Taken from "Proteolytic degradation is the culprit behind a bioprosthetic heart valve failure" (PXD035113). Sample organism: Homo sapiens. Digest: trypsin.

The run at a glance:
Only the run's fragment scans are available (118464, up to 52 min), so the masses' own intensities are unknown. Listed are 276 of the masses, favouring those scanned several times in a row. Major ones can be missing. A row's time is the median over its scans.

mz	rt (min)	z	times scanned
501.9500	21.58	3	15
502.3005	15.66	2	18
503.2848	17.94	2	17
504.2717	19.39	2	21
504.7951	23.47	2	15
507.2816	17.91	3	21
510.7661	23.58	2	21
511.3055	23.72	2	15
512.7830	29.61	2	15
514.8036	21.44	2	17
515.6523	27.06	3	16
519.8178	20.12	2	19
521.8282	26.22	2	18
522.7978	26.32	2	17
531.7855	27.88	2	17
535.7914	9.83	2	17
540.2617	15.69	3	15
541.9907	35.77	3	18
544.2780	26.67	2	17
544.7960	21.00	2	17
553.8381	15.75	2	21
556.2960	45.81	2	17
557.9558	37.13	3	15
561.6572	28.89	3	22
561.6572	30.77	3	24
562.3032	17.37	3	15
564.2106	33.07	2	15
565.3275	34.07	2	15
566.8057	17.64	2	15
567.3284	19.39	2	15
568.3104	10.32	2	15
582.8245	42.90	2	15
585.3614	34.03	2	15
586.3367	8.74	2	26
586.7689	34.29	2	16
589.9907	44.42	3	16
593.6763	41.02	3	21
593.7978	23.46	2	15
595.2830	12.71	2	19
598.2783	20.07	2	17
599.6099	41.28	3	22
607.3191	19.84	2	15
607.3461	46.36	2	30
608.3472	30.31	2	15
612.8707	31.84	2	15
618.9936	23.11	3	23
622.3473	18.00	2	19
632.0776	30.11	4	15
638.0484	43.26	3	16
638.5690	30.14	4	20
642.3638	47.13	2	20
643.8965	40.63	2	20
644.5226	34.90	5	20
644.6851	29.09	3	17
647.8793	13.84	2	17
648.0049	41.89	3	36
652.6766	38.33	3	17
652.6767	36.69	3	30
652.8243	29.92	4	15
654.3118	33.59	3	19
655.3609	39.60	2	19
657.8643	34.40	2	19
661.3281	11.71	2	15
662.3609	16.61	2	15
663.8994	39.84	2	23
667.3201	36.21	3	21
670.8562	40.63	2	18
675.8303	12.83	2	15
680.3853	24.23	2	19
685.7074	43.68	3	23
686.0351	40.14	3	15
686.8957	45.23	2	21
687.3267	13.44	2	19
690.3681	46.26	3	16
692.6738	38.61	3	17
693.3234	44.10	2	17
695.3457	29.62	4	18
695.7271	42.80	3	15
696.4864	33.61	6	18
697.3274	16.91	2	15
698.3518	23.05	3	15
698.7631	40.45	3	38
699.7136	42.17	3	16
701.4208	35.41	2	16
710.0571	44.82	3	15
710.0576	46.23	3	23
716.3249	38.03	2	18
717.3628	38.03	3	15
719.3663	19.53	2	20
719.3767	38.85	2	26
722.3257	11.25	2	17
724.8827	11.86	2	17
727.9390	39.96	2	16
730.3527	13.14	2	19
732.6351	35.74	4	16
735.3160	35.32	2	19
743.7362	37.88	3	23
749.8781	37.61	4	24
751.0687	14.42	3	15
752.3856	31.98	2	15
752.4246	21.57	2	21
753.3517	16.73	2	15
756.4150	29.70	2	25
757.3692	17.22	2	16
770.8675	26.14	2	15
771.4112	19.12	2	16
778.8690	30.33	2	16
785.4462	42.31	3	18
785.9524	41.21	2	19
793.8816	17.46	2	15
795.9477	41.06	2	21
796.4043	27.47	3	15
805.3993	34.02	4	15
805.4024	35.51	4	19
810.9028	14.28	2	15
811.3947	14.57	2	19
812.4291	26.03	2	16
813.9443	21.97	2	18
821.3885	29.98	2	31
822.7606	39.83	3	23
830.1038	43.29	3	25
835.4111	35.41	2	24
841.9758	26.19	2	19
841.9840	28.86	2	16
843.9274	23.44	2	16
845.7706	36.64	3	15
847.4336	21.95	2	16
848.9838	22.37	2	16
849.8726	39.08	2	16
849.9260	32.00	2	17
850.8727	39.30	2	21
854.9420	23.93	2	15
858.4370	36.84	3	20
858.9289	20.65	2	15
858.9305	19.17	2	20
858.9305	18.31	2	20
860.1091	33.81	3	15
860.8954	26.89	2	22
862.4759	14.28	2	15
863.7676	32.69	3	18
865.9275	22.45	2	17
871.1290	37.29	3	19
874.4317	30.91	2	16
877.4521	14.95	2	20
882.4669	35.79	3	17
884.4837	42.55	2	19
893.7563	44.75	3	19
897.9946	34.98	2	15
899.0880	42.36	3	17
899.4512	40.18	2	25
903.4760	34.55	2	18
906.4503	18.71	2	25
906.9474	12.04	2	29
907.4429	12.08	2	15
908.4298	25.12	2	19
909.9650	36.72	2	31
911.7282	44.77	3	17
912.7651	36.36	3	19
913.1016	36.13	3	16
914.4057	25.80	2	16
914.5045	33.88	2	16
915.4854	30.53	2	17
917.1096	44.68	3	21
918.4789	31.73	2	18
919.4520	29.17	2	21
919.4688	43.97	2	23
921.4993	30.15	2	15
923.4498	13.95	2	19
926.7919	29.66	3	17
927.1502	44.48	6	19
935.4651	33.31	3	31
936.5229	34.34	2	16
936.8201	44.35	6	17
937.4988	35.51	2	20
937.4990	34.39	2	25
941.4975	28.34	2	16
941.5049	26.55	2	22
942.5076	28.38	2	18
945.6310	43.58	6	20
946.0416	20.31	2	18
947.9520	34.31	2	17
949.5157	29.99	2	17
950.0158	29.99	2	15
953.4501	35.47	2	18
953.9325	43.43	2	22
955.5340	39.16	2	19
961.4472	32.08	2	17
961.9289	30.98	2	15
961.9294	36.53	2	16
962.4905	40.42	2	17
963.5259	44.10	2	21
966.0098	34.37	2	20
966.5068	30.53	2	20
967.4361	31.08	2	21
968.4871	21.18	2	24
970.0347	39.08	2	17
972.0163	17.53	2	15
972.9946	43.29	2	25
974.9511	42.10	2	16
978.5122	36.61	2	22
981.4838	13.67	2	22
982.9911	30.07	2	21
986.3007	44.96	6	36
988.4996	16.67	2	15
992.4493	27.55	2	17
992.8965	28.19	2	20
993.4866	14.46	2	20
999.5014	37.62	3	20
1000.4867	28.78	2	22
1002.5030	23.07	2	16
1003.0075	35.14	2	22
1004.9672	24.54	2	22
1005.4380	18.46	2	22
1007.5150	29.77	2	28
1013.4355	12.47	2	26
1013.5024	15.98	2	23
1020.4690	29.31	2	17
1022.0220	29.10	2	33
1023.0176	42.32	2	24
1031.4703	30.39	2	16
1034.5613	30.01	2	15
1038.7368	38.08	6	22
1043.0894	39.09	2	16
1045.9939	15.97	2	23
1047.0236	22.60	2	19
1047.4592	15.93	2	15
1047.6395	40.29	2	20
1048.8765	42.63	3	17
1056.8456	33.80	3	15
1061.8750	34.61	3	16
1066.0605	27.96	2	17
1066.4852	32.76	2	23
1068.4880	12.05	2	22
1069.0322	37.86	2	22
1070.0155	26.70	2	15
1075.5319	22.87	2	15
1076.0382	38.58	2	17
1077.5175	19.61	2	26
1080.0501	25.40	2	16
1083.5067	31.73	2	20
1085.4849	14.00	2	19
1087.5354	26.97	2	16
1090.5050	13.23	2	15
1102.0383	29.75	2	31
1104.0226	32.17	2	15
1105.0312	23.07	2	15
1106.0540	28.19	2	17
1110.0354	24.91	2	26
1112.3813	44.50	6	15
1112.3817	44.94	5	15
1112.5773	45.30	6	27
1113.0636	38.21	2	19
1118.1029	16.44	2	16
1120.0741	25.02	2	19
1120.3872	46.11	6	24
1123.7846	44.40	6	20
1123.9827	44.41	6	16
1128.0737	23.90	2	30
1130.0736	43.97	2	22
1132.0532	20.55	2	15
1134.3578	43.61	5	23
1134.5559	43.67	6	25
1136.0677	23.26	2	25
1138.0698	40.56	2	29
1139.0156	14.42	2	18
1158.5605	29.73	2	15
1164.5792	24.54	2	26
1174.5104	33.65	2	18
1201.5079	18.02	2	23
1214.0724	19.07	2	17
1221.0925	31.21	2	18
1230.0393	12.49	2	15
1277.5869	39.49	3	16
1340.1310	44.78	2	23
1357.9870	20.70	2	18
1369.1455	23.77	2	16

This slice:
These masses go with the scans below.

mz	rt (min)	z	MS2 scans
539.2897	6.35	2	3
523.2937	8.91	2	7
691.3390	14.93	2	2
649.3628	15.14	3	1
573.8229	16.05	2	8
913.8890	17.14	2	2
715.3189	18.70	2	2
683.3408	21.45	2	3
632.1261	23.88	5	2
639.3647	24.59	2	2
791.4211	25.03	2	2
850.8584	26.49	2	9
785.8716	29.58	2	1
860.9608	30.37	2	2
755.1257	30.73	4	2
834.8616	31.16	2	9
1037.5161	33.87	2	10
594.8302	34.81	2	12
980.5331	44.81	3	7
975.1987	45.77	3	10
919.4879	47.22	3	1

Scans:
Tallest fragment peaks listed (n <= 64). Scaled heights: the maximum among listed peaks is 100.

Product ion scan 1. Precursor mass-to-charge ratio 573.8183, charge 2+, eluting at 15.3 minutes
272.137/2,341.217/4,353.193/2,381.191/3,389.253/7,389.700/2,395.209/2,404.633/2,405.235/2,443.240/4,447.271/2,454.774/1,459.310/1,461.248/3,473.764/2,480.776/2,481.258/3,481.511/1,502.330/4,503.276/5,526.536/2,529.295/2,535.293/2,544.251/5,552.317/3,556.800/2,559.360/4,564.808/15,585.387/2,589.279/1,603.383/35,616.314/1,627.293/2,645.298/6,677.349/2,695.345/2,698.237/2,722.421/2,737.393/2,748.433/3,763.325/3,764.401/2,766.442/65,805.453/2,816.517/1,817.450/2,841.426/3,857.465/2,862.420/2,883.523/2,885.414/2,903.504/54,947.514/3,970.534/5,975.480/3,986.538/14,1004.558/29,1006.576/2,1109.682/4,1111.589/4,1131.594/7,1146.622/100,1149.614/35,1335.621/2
What each peak is:
* 389.253 = y3 +TIR
* 502.330 = y4 +I
* 603.383 = y5 +T
* 766.442 = y6 +Y
* 903.504 = y7 +H
* 1004.558 = y8 +T
* 381.191 = b4
* 544.251 = b5 +Y
* 645.298 = b6 +T
* 748.433 = y6-H2O
* 986.538 = y8-H2O
* 529.295 = y9-H2O++
* 627.293 = b6-H2O
* 841.426 = b8-H2O
* 353.193 = a4
* 564.808 = prec-H2O++
* 1146.622 = prec
Interpretation: AATHYTITIR
Chance of being right: 99%

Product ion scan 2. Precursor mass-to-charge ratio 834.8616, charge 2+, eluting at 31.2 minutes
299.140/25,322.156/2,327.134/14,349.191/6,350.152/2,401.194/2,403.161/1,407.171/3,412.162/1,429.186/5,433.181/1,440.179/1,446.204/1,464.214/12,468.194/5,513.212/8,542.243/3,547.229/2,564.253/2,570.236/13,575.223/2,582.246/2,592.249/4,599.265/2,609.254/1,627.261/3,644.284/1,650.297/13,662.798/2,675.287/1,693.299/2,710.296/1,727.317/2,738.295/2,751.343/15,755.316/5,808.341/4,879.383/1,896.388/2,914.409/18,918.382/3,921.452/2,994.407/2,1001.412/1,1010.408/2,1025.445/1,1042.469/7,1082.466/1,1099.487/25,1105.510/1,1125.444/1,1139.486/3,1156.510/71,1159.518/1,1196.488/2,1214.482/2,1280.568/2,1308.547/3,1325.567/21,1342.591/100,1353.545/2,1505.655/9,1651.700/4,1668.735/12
What each peak is:
* 349.191 = y3 +MAK
* 464.214 = y4 +D
* 650.297 = y5 +W
* 751.343 = y6 +T
* 914.409 = y7 +Y
* 1042.469 = y8 +Q
* 1099.487 = y9 +G
* 1156.510 = y10 +G
* 1342.591 = y11 +W
* 1505.655 = y12 +Y
* 327.134 = b2 +YY
* 513.212 = b3 +W
* 570.236 = b4 +G
* 627.261 = b5 +G
* 755.316 = b6 +Q
* 918.382 = b7 +Y
* 446.204 = y4-H2O
* 1025.445 = y8-NH3
* 1082.466 = y9-NH3
* 1139.486 = y10-NH3
* 1325.567 = y11-NH3
* 662.798 = y11-H2O++
* 738.295 = b6-NH3
* 1001.412 = b8-H2O
* 299.140 = a2
* 542.243 = a4
* 599.265 = a5
* 727.317 = a6
* 322.156 = int YW-CO
* 350.152 = int YW
* 403.161 = int TWD
* 407.171 = int YWG
* 429.186 = int WGGQ
Interpretation: YYWGGQYTWDMAK
Chance of being right: 99%

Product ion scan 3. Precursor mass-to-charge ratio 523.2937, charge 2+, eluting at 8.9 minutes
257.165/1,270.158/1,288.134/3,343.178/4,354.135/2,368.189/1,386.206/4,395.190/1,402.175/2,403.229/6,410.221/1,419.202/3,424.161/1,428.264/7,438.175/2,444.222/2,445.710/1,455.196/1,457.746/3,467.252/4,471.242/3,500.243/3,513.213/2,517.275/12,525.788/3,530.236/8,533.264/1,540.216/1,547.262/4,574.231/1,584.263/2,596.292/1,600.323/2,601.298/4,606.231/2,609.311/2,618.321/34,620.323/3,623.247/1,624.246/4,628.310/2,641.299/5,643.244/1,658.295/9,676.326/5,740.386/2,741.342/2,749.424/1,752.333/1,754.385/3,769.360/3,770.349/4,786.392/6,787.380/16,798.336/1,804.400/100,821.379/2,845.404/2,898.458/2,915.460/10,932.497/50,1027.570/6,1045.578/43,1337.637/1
What each peak is:
* 403.229 = y3 +QQK
* 517.275 = y4 +N
* 618.321 = y5 +T
* 804.400 = y6 +W
* 932.497 = y7 +K
* 428.264 = b3 +LKW
* 386.206 = b6++ +TNQ
* 500.243 = y4-NH3
* 601.298 = y5-NH3
* 786.392 = y6-H2O
* 787.380 = y6-NH3
* 915.460 = y7-NH3
* 457.746 = y7-H2O++
* 754.385 = b6-NH3
* 1045.578 = prec
* 288.134 = int WT
* 402.175 = int WTN
* 530.236 = int WTNQ
Interpretation: LKWTNQQK
Chance of being right: 99%

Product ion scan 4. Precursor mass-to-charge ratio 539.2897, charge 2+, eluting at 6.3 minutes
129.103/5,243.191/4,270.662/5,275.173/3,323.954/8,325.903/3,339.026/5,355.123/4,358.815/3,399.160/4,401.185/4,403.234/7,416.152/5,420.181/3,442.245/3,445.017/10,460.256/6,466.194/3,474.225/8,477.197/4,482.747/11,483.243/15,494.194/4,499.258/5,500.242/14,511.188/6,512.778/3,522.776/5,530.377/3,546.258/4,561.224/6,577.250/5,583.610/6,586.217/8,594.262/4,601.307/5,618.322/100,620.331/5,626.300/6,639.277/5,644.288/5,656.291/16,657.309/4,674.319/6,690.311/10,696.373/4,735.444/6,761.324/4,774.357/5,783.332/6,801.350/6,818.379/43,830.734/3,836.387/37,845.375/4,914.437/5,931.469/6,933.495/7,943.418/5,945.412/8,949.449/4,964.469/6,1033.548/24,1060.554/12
Compared with scan 3, this peptide measures about 31.99 Da heavier. The peaks in common include scan 3's y3 and y5. Moved by the same mass: scan 3's b3 to 460.256, y6 to 836.387, y7 to 964.469.
What each peak is:
* 275.173 = y2 +QK
* 403.234 = y3 +Q
* 618.322 = y5 +TN
* 836.387 = y6 +W[Dioxidation]
* 964.469 = y7 +K
* 482.747 = y7++
* 460.256 = b3 +LKW[Dioxidation]
* 931.469 = b7
* 129.103 = y1-H2O
* 500.242 = y4-NH3
* 818.379 = y6-H2O
* 474.225 = y7-NH3++
* 442.245 = b3-H2O
* 914.437 = b7-NH3
Interpretation: LKW[Dioxidation]TNQQK
Chance of being right: 90%

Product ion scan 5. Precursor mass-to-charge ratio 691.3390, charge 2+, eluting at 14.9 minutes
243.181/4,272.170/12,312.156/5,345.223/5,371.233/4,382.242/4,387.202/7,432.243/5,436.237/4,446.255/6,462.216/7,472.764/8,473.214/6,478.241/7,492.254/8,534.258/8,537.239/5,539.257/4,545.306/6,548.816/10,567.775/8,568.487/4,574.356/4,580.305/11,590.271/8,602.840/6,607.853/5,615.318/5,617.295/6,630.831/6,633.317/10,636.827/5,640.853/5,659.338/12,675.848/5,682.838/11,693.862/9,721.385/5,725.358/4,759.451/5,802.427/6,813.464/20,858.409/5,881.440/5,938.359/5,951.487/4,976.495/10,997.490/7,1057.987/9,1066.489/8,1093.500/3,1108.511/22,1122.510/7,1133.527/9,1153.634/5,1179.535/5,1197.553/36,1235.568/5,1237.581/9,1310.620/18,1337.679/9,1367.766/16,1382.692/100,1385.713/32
What each peak is:
* 446.255 = y3 +E[Carbamidomethyl]LK
* 574.356 = y4 +K
* 721.385 = y5 +M[Oxidation]
* 951.487 = y7 +ET
* 1066.489 = y8 +D
* 1197.553 = y9 +M
* 1310.620 = y10 +L
* 1235.568 = b10
* 1179.535 = y9-H2O
* 590.271 = y9-H2O++
* 659.338 = prec-CH4SO++
* 682.838 = prec-NH3++
Interpretation: ALMDETM[Oxidation]KE[Carbamidomethyl]LK
Chance of being right: 45%
Alternative assignments: ALMDETM[Oxidation]K[Carbamidomethyl]ELK, 25%; another sequence or form, 30%

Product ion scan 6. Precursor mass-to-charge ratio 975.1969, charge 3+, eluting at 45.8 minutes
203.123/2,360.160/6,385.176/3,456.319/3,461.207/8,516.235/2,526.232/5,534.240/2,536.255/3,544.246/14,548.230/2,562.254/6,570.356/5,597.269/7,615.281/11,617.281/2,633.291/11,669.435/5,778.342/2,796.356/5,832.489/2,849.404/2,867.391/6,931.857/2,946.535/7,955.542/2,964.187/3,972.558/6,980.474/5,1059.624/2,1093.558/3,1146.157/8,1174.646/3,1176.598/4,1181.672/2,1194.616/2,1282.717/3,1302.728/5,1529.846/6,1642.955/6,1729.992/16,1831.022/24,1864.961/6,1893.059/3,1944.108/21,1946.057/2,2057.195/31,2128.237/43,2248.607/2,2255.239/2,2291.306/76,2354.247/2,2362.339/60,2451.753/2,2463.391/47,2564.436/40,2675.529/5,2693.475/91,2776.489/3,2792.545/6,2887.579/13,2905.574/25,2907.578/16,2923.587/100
What each peak is:
* 456.319 = y4
* 570.356 = y5 +N
* 669.435 = y6 +V
* 832.489 = y7 +Y
* 946.535 = y8 +N
* 1059.624 = y9 +I
* 1174.646 = y10 +D
* 1302.728 = y11 +K
* 1529.846 = y13 +NL
* 1642.955 = y14 +L
* 1729.992 = y15 +S
* 1831.022 = y16 +T
* 1944.108 = y17 +L
* 972.558 = y17++
* 2057.195 = y18 +L
* 2128.237 = y19 +A
* 2291.306 = y20 +Y
* 1146.157 = y20++
* 2362.339 = y21 +A
* 1181.672 = y21++
* 2463.391 = y22 +T
* 2564.436 = y23 +T
* 1282.717 = y23++
* 2693.475 = y24 +E
* 2792.545 = y25 +V
* 360.160 = b3 +MVE
* 461.207 = b4 +T
* 562.254 = b5 +T
* 633.291 = b6 +A
* 796.356 = b7 +Y
* 867.391 = b8 +A
* 980.474 = b9 +L
* 1093.558 = b10 +L
* 1194.616 = b11 +T
* 1864.961 = b17
* 2354.247 = b21
* 544.246 = b5-H2O
* 615.281 = b6-H2O
* 778.342 = b7-H2O
* 1176.598 = b11-H2O
* 203.123 = a2
* 2923.587 = prec
Interpretation: MVETTAYALLTSLNLKDINYVNPVIK
Chance of being right: 99%

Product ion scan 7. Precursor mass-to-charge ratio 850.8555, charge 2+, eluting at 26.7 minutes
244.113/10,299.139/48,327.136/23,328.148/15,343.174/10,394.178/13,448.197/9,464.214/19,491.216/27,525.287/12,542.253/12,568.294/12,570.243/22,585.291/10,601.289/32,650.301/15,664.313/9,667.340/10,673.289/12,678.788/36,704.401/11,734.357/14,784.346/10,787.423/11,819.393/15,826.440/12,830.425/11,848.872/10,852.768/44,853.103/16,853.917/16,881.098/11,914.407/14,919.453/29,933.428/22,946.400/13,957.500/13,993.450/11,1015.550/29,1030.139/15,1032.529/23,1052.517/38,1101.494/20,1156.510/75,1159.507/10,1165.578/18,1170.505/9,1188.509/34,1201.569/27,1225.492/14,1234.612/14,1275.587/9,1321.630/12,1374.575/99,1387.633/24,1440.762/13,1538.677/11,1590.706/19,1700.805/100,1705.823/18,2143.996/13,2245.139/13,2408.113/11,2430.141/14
What each peak is:
* 464.214 = y4
* 650.301 = y5 +W
* 914.407 = y7 +YT
* 1156.510 = y10 +GGQ
* 1374.575 = y11 +W[Dioxidation]
* 327.136 = b2 +YY
* 570.243 = y10-NH3++
* 678.788 = y11-H2O++
* 299.139 = a2
Interpretation: YYW[Dioxidation]GGQYTWDMAK
Chance of being right: 35%
Alternative assignments: another sequence or form, 65%

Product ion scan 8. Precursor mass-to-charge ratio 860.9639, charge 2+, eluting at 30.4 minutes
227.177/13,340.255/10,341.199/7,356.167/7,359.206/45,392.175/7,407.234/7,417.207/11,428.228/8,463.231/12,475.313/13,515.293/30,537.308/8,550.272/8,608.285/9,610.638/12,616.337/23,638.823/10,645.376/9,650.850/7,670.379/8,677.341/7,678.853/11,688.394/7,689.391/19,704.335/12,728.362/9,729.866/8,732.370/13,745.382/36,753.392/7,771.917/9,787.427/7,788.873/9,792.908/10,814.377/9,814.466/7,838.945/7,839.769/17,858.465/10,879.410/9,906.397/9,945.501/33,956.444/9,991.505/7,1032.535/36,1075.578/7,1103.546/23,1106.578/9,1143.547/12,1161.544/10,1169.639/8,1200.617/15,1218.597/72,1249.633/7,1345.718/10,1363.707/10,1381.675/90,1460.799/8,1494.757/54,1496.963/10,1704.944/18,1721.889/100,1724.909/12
What each peak is: nothing assigned
Interpretation: unassigned

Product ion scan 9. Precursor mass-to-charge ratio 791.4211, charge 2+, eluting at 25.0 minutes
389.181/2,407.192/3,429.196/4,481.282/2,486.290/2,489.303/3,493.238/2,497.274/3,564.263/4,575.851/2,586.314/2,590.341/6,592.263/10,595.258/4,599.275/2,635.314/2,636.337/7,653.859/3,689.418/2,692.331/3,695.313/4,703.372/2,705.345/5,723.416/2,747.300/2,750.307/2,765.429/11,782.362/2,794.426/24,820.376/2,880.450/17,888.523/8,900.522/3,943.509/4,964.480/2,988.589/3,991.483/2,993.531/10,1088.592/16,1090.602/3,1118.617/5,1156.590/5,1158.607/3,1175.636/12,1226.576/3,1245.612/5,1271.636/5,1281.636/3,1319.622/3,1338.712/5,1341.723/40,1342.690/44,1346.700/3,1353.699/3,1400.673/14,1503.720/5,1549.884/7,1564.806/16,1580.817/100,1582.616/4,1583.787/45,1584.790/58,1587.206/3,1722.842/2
What each peak is:
* 489.303 = y4
* 590.341 = y5 +T
* 689.418 = y6 +V
* 888.523 = y8 +AQ
* 1118.617 = y10 +MV
* 1175.636 = y11 +G
* 1338.712 = y12 +Y
* 407.192 = b3 +N[Deamidated]KY
* 595.258 = b5 +GM
* 1158.607 = y11-NH3
* 389.181 = b3-H2O
Interpretation: N[Deamidated]KYGMVAQVTQTLK
Chance of being right: 75%
Alternative assignments: another sequence or form, 25%

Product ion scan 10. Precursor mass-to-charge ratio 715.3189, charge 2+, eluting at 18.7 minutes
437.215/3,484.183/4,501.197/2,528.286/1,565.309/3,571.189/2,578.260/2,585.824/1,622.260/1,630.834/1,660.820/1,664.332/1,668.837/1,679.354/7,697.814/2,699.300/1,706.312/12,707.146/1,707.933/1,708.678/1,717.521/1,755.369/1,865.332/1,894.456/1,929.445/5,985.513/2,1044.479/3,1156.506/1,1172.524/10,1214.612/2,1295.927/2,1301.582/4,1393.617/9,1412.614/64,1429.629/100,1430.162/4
What each peak is:
* 437.215 = y3 +FDR
* 565.309 = y4 +K
* 679.354 = y6 +GG
* 929.445 = y8 +SY
* 1044.479 = y9 +D
* 1172.524 = y10 +Q
* 1301.582 = y11 +E
* 501.197 = b4
* 865.332 = b8
* 578.260 = y10-NH3++
* 706.312 = prec-H2O++
* 1429.629 = prec
Interpretation: QEQDSYGGKFDR
Chance of being right: 99%

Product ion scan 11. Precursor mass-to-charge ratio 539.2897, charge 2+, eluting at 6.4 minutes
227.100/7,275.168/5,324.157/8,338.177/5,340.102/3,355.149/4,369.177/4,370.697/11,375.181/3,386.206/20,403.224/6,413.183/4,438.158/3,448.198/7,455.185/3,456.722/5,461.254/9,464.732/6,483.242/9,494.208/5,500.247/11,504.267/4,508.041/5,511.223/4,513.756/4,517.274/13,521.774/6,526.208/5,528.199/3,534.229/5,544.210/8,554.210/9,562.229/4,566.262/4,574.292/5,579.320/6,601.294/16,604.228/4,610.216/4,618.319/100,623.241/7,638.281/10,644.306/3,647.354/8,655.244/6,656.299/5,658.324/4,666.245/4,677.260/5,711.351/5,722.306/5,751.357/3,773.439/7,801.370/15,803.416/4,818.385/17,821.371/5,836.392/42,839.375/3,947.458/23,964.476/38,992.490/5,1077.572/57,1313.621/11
The same precursor as scan 4 and at about the same time. The peaks in common include that scan's y2, y3, y5, y6 and y7.
What each peak is:
* 275.168 = y2 +QK
* 403.224 = y3 +Q
* 517.274 = y4 +N
* 618.319 = y5 +T
* 836.392 = y6 +W[Dioxidation]
* 964.476 = y7 +K
* 338.177 = b5++
* 803.416 = b6 +Q
* 386.206 = y3-NH3
* 500.247 = y4-NH3
* 601.294 = y5-NH3
* 818.385 = y6-H2O
* 947.458 = y7-NH3
* 658.324 = b5-NH3
* 1077.572 = prec
* 562.229 = int W[Dioxidation]TNQ
Interpretation: LKW[Dioxidation]TNQQK
Chance of being right: 90%

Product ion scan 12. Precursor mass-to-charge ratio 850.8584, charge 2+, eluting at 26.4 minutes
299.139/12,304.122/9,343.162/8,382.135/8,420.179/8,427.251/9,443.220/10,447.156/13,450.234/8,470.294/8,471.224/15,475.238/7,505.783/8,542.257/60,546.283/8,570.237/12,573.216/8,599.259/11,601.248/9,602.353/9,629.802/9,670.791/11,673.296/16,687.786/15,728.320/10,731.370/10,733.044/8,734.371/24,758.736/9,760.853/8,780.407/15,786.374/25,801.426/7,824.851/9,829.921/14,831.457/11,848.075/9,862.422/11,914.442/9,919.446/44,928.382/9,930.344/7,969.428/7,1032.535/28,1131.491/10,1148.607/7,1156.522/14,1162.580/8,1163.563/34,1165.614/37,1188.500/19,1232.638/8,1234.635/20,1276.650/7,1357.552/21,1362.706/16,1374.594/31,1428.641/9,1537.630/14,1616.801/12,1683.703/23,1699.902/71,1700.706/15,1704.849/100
What each peak is:
* 1131.491 = y9
* 1188.500 = y10 +G
* 1374.594 = y11 +W
* 687.786 = y11++
* 1537.630 = y12 +Y
* 570.237 = b4
* 928.382 = y7-H2O
* 1357.552 = y11-NH3
* 299.139 = a2
* 1700.706 = prec
Interpretation: YYWGGQYTW[Dioxidation]DMAK
Chance of being right: 25%
Alternative assignments: YYWGGQYTWDM[Dioxidation]AK, 10%; another sequence or form, 65%

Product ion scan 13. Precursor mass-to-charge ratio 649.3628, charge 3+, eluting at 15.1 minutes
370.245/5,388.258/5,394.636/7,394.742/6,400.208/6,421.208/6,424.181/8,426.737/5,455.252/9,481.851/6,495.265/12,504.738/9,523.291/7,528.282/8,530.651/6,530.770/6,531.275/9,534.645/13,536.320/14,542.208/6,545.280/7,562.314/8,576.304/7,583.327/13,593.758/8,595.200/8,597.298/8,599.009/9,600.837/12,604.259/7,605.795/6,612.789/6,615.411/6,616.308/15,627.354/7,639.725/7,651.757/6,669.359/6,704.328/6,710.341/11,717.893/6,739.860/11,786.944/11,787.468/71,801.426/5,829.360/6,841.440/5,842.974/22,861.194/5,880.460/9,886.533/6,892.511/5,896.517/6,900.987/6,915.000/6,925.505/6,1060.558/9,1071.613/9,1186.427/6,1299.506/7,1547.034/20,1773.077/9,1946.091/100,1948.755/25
What each peak is:
* 388.258 = y3 +QIK
* 615.411 = y5 +VK
* 787.468 = y7 +N[Deamidated]G
* 886.533 = y8 +V
* 1071.613 = y10 +NA
* 536.320 = y10++
* 495.265 = b8++
* 1060.558 = b9 +A
* 530.770 = b9++
* 370.245 = y3-H2O
* 616.308 = b5-H2O
Interpretation: YVNKEIQNAVN[Deamidated]GVKQIK
Chance of being right: 65%
Alternative assignments: another sequence or form, 35%

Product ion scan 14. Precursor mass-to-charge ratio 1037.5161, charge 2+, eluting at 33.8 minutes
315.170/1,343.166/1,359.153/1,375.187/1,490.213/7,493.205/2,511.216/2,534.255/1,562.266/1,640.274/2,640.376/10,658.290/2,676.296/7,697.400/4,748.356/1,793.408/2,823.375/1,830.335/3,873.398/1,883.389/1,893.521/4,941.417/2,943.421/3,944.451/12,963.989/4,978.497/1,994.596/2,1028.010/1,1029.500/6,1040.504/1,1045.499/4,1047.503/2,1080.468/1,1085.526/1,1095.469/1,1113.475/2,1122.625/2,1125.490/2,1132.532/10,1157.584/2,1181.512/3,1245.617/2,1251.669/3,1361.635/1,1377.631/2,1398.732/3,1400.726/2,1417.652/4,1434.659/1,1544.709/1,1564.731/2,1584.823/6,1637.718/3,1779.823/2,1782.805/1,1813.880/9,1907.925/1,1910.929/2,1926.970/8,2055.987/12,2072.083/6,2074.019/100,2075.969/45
What each peak is:
* 375.187 = y3 +NLE
* 490.213 = y4 +D
* 676.296 = y5 +W
* 1080.468 = y8 +QEF
* 1181.512 = y9 +T
* 1377.631 = y11 +PV
* 1434.659 = y12 +G
* 640.376 = b5
* 697.400 = b6 +G
* 893.521 = b8 +PV
* 1122.625 = b10 +TQ
* 1251.669 = b11 +E
* 1398.732 = b12 +F
* 1584.823 = b13 +W
* 1813.880 = b15 +DN
* 1926.970 = b16 +L
* 963.989 = b16++
* 658.290 = y5-H2O
* 2074.019 = prec
* 359.153 = int TQE
Interpretation: LREQLGPVTQEFWDNLE
Chance of being right: 99%

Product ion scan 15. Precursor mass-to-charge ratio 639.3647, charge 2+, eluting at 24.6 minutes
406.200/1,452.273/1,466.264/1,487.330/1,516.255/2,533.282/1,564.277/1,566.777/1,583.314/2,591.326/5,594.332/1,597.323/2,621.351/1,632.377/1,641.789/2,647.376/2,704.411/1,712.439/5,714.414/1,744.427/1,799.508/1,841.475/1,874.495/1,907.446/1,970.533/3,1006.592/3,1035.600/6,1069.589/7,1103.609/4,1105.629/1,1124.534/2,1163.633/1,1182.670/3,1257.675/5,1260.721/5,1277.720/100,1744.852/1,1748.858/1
What each peak is:
* 533.282 = y4
* 1035.600 = y8
* 406.200 = b3 +LEY
* 1103.609 = b9
* 516.255 = y4-NH3
* 1277.720 = prec
Interpretation: LEYLLLSRN[Deamidated]R
Chance of being right: 40%
Alternative assignments: another sequence or form, 60%

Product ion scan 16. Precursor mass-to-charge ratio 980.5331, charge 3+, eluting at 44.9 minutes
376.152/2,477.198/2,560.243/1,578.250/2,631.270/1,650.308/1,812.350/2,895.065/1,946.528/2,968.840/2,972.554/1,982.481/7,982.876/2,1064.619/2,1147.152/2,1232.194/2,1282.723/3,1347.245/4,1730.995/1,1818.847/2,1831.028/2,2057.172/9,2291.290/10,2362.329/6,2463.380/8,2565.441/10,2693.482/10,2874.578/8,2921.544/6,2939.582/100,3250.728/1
Compared with scan 6, the neutral mass is about 16.01 Da heavier. Recurring here: that scan's y16, y17++, y18, y20, y21, y22, y23++ and y24. Moved by the same mass: scan 6's b5 to 578.250, b7 to 812.350.
What each peak is:
* 946.528 = y8
* 1831.028 = y16
* 972.554 = y17++ +L
* 2057.172 = y18 +L
* 1064.619 = y19++ +A
* 2291.290 = y20 +Y
* 2362.329 = y21 +A
* 2463.380 = y22 +T
* 1232.194 = y22++
* 1282.723 = y23++ +T
* 2693.482 = y24 +E
* 1347.245 = y24++
* 376.152 = b3 +M[Oxidation]VE
* 477.198 = b4 +T
* 578.250 = b5 +T
* 812.350 = b7 +AY
* 560.243 = b5-H2O
* 631.270 = b6-H2O
* 2939.582 = prec
Interpretation: M[Oxidation]VETTAYALLTSLNLKDINYVNPVIK
Chance of being right: 90%

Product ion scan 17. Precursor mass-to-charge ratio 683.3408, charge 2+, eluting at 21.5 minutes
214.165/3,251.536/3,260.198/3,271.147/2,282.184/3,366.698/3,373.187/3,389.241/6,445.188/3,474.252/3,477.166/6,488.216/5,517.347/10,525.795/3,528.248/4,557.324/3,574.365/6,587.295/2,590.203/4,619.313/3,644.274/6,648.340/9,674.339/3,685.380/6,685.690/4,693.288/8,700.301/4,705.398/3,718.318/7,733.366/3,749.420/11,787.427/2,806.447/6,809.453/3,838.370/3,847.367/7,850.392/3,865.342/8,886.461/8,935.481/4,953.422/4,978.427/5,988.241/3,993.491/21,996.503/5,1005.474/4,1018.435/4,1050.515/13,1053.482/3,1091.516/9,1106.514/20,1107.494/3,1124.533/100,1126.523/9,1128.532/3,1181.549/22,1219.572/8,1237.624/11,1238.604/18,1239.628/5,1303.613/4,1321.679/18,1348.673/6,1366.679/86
What each peak is:
* 260.198 = y2 +LK
* 389.241 = y3 +E
* 749.420 = y6 +TMK
* 993.491 = y8 +DE
* 1124.533 = y9 +M
* 1237.624 = y10 +L
* 619.313 = y10++
* 373.187 = b3 +[Carbamidomethyl]-ALM
* 488.216 = b4 +D
* 718.318 = b6 +ET
* 1219.572 = b10
* 366.698 = y6-NH3++
* 1106.514 = y9-H2O
* 1107.494 = y9-NH3
* 700.301 = b6-H2O
* 674.339 = prec-H2O++
* 477.166 = int MDET
Interpretation: [Carbamidomethyl]-ALMDETMKELK
Chance of being right: 80%
Alternative assignments: another sequence or form, 20%

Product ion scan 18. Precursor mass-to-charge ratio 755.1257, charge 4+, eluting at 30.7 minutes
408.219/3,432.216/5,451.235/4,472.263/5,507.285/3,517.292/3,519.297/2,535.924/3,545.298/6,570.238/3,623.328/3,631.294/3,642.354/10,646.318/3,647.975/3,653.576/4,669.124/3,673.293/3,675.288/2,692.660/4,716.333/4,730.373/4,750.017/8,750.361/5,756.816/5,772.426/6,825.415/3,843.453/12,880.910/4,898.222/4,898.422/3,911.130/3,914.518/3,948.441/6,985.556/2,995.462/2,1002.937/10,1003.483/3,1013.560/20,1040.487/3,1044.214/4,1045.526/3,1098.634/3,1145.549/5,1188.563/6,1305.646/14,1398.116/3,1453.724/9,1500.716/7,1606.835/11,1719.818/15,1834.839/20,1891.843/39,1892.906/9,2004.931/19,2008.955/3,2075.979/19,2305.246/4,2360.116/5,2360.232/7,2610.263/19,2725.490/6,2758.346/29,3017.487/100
What each peak is: nothing assigned
Interpretation: unknown

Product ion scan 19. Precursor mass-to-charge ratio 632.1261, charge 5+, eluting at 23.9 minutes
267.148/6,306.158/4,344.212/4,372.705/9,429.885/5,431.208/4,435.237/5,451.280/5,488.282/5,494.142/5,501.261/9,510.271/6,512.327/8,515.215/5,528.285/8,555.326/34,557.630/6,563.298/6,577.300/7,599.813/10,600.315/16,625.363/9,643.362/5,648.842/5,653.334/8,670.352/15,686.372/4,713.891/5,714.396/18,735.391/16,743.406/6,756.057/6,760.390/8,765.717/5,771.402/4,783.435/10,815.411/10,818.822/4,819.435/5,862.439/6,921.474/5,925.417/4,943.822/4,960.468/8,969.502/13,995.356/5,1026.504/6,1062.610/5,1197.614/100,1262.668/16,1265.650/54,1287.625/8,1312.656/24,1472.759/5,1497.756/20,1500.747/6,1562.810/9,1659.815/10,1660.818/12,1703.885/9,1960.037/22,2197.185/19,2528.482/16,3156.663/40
What each peak is:
* 528.285 = y4
* 760.390 = y6 +MT
* 1197.614 = y10
* 1312.656 = y11 +D
* 1562.810 = y13 +HI
* 1659.815 = y14 +P
* 771.402 = y20+++
* 512.327 = b4
* 643.362 = b5 +M
* 714.396 = b6 +A
* 960.468 = b8 +MN[Deamidated]
* 1287.625 = b11 +GNR
* 429.885 = b11+++
* 1497.756 = b13 +PI
* 1660.818 = y14 iso1
Interpretation: IREIMAMN[Deamidated]GNRPIPHIDPSRPMTPQQR
Chance of being right: 85%
Alternative assignments: another sequence or form, 15%

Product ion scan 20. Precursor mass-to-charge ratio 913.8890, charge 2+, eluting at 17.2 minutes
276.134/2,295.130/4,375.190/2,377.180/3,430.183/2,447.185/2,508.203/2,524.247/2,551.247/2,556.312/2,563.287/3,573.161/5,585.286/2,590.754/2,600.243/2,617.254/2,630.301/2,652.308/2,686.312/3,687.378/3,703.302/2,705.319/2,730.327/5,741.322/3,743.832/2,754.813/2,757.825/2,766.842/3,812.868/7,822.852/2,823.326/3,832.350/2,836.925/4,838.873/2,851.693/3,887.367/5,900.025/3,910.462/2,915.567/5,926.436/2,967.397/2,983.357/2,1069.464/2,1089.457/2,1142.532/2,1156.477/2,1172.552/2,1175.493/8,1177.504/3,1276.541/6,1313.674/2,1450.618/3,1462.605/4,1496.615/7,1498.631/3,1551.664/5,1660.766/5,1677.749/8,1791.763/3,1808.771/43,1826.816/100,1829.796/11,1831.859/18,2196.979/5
What each peak is:
* 295.130 = y2 +FE
* 1175.493 = y10
* 1276.541 = y11 +T
* 1450.618 = y13 +SS
* 1551.664 = y14 +T
* 276.134 = b2 +QF
* 377.180 = b3 +T
* 551.247 = b5 +SS
* 1172.552 = b10
* 766.842 = b14++
* 447.185 = b4-NH3
* 757.825 = b14-H2O++
Interpretation: QFTSSTSYNRGDSTFE
Chance of being right: 65%
Alternative assignments: another sequence or form, 35%

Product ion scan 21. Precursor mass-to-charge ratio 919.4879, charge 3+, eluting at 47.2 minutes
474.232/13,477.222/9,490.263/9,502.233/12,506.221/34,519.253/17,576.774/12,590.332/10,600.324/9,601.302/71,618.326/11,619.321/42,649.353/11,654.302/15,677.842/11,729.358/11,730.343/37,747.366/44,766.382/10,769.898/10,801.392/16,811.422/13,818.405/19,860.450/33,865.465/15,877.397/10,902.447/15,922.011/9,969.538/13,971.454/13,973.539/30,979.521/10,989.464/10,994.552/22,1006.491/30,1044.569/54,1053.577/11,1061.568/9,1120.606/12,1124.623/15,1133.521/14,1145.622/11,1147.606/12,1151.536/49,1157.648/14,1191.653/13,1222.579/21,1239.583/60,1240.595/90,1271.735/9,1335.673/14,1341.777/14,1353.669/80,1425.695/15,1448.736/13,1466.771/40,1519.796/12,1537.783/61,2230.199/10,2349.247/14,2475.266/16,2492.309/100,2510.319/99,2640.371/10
What each peak is:
* 1466.771 = y13
* 1053.577 = b19++
* 1145.622 = b21++ +AL
* 1448.736 = y13-H2O
* 1044.569 = b19-H2O++
Interpretation: TRRPGEPPLDLGSIPWLGYALDFGK with an M+1 precursor
Chance of being right: 50%
Alternative assignments: another sequence or form, 50%

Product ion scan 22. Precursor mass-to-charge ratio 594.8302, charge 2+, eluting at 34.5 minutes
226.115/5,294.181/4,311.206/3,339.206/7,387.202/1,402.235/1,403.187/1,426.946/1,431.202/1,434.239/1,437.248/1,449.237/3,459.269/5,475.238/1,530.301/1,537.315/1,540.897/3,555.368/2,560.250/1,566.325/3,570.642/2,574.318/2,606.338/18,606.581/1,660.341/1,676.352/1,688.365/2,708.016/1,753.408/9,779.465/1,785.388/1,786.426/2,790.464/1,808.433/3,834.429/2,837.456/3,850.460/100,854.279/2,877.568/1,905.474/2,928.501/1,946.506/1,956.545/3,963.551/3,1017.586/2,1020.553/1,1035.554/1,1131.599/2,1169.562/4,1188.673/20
What each peak is: nothing assigned
Interpretation: unidentified

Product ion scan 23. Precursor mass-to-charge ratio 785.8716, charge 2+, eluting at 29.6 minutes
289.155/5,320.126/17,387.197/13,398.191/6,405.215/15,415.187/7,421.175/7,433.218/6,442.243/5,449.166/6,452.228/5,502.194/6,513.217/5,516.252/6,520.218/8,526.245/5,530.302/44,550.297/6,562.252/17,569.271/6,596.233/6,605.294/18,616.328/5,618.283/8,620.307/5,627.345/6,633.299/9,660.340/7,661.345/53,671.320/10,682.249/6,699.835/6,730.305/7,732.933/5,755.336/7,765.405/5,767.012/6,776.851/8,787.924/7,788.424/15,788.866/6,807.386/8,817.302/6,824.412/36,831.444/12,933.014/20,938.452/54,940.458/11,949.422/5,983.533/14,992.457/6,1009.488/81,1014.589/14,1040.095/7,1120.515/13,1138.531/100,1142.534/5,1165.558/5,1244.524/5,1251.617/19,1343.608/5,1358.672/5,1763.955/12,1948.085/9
What each peak is:
* 530.302 = y4
* 661.345 = y5 +M
* 824.412 = y6 +Y
* 938.452 = y7 +N
* 1009.488 = y8 +A
* 1138.531 = y9 +E
* 1251.617 = y10 +L
* 320.126 = b3 +GDF
* 562.252 = b5 +LE
* 807.386 = y6-NH3
* 992.457 = y8-NH3
* 1120.515 = y9-H2O
* 730.305 = b7-NH3
Interpretation: GDFLEANYMNLQR
Chance of being right: 99%

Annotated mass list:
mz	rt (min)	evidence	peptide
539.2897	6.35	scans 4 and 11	LKW[Dioxidation]TNQQK
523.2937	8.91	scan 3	LKWTNQQK
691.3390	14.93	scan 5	ALMDETM[Oxidation]KE[Carbamidomethyl]LK (only a guess)
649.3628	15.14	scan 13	YVNKEIQNAVN[Deamidated]GVKQIK (uncertain)
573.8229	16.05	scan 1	AATHYTITIR
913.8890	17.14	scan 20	QFTSSTSYNRGDSTFE (uncertain)
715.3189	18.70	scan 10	QEQDSYGGKFDR
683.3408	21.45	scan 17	[Carbamidomethyl]-ALMDETMKELK (uncertain)
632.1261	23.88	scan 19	IREIMAMN[Deamidated]GNRPIPHIDPSRPMTPQQR
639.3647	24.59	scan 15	LEYLLLSRN[Deamidated]R (only a guess)
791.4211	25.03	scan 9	N[Deamidated]KYGMVAQVTQTLK (uncertain)
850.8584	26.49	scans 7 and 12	YYW[Dioxidation]GGQYTWDMAK (only a guess)
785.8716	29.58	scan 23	GDFLEANYMNLQR
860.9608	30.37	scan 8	unassigned
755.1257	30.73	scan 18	unassigned
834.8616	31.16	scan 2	YYWGGQYTWDMAK
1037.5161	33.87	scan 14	LREQLGPVTQEFWDNLE
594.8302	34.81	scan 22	unassigned
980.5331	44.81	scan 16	M[Oxidation]VETTAYALLTSLNLKDINYVNPVIK
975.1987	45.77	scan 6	MVETTAYALLTSLNLKDINYVNPVIK
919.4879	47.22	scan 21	TRRPGEPPLDLGSIPWLGYALDFGK with an M+1 precursor (uncertain)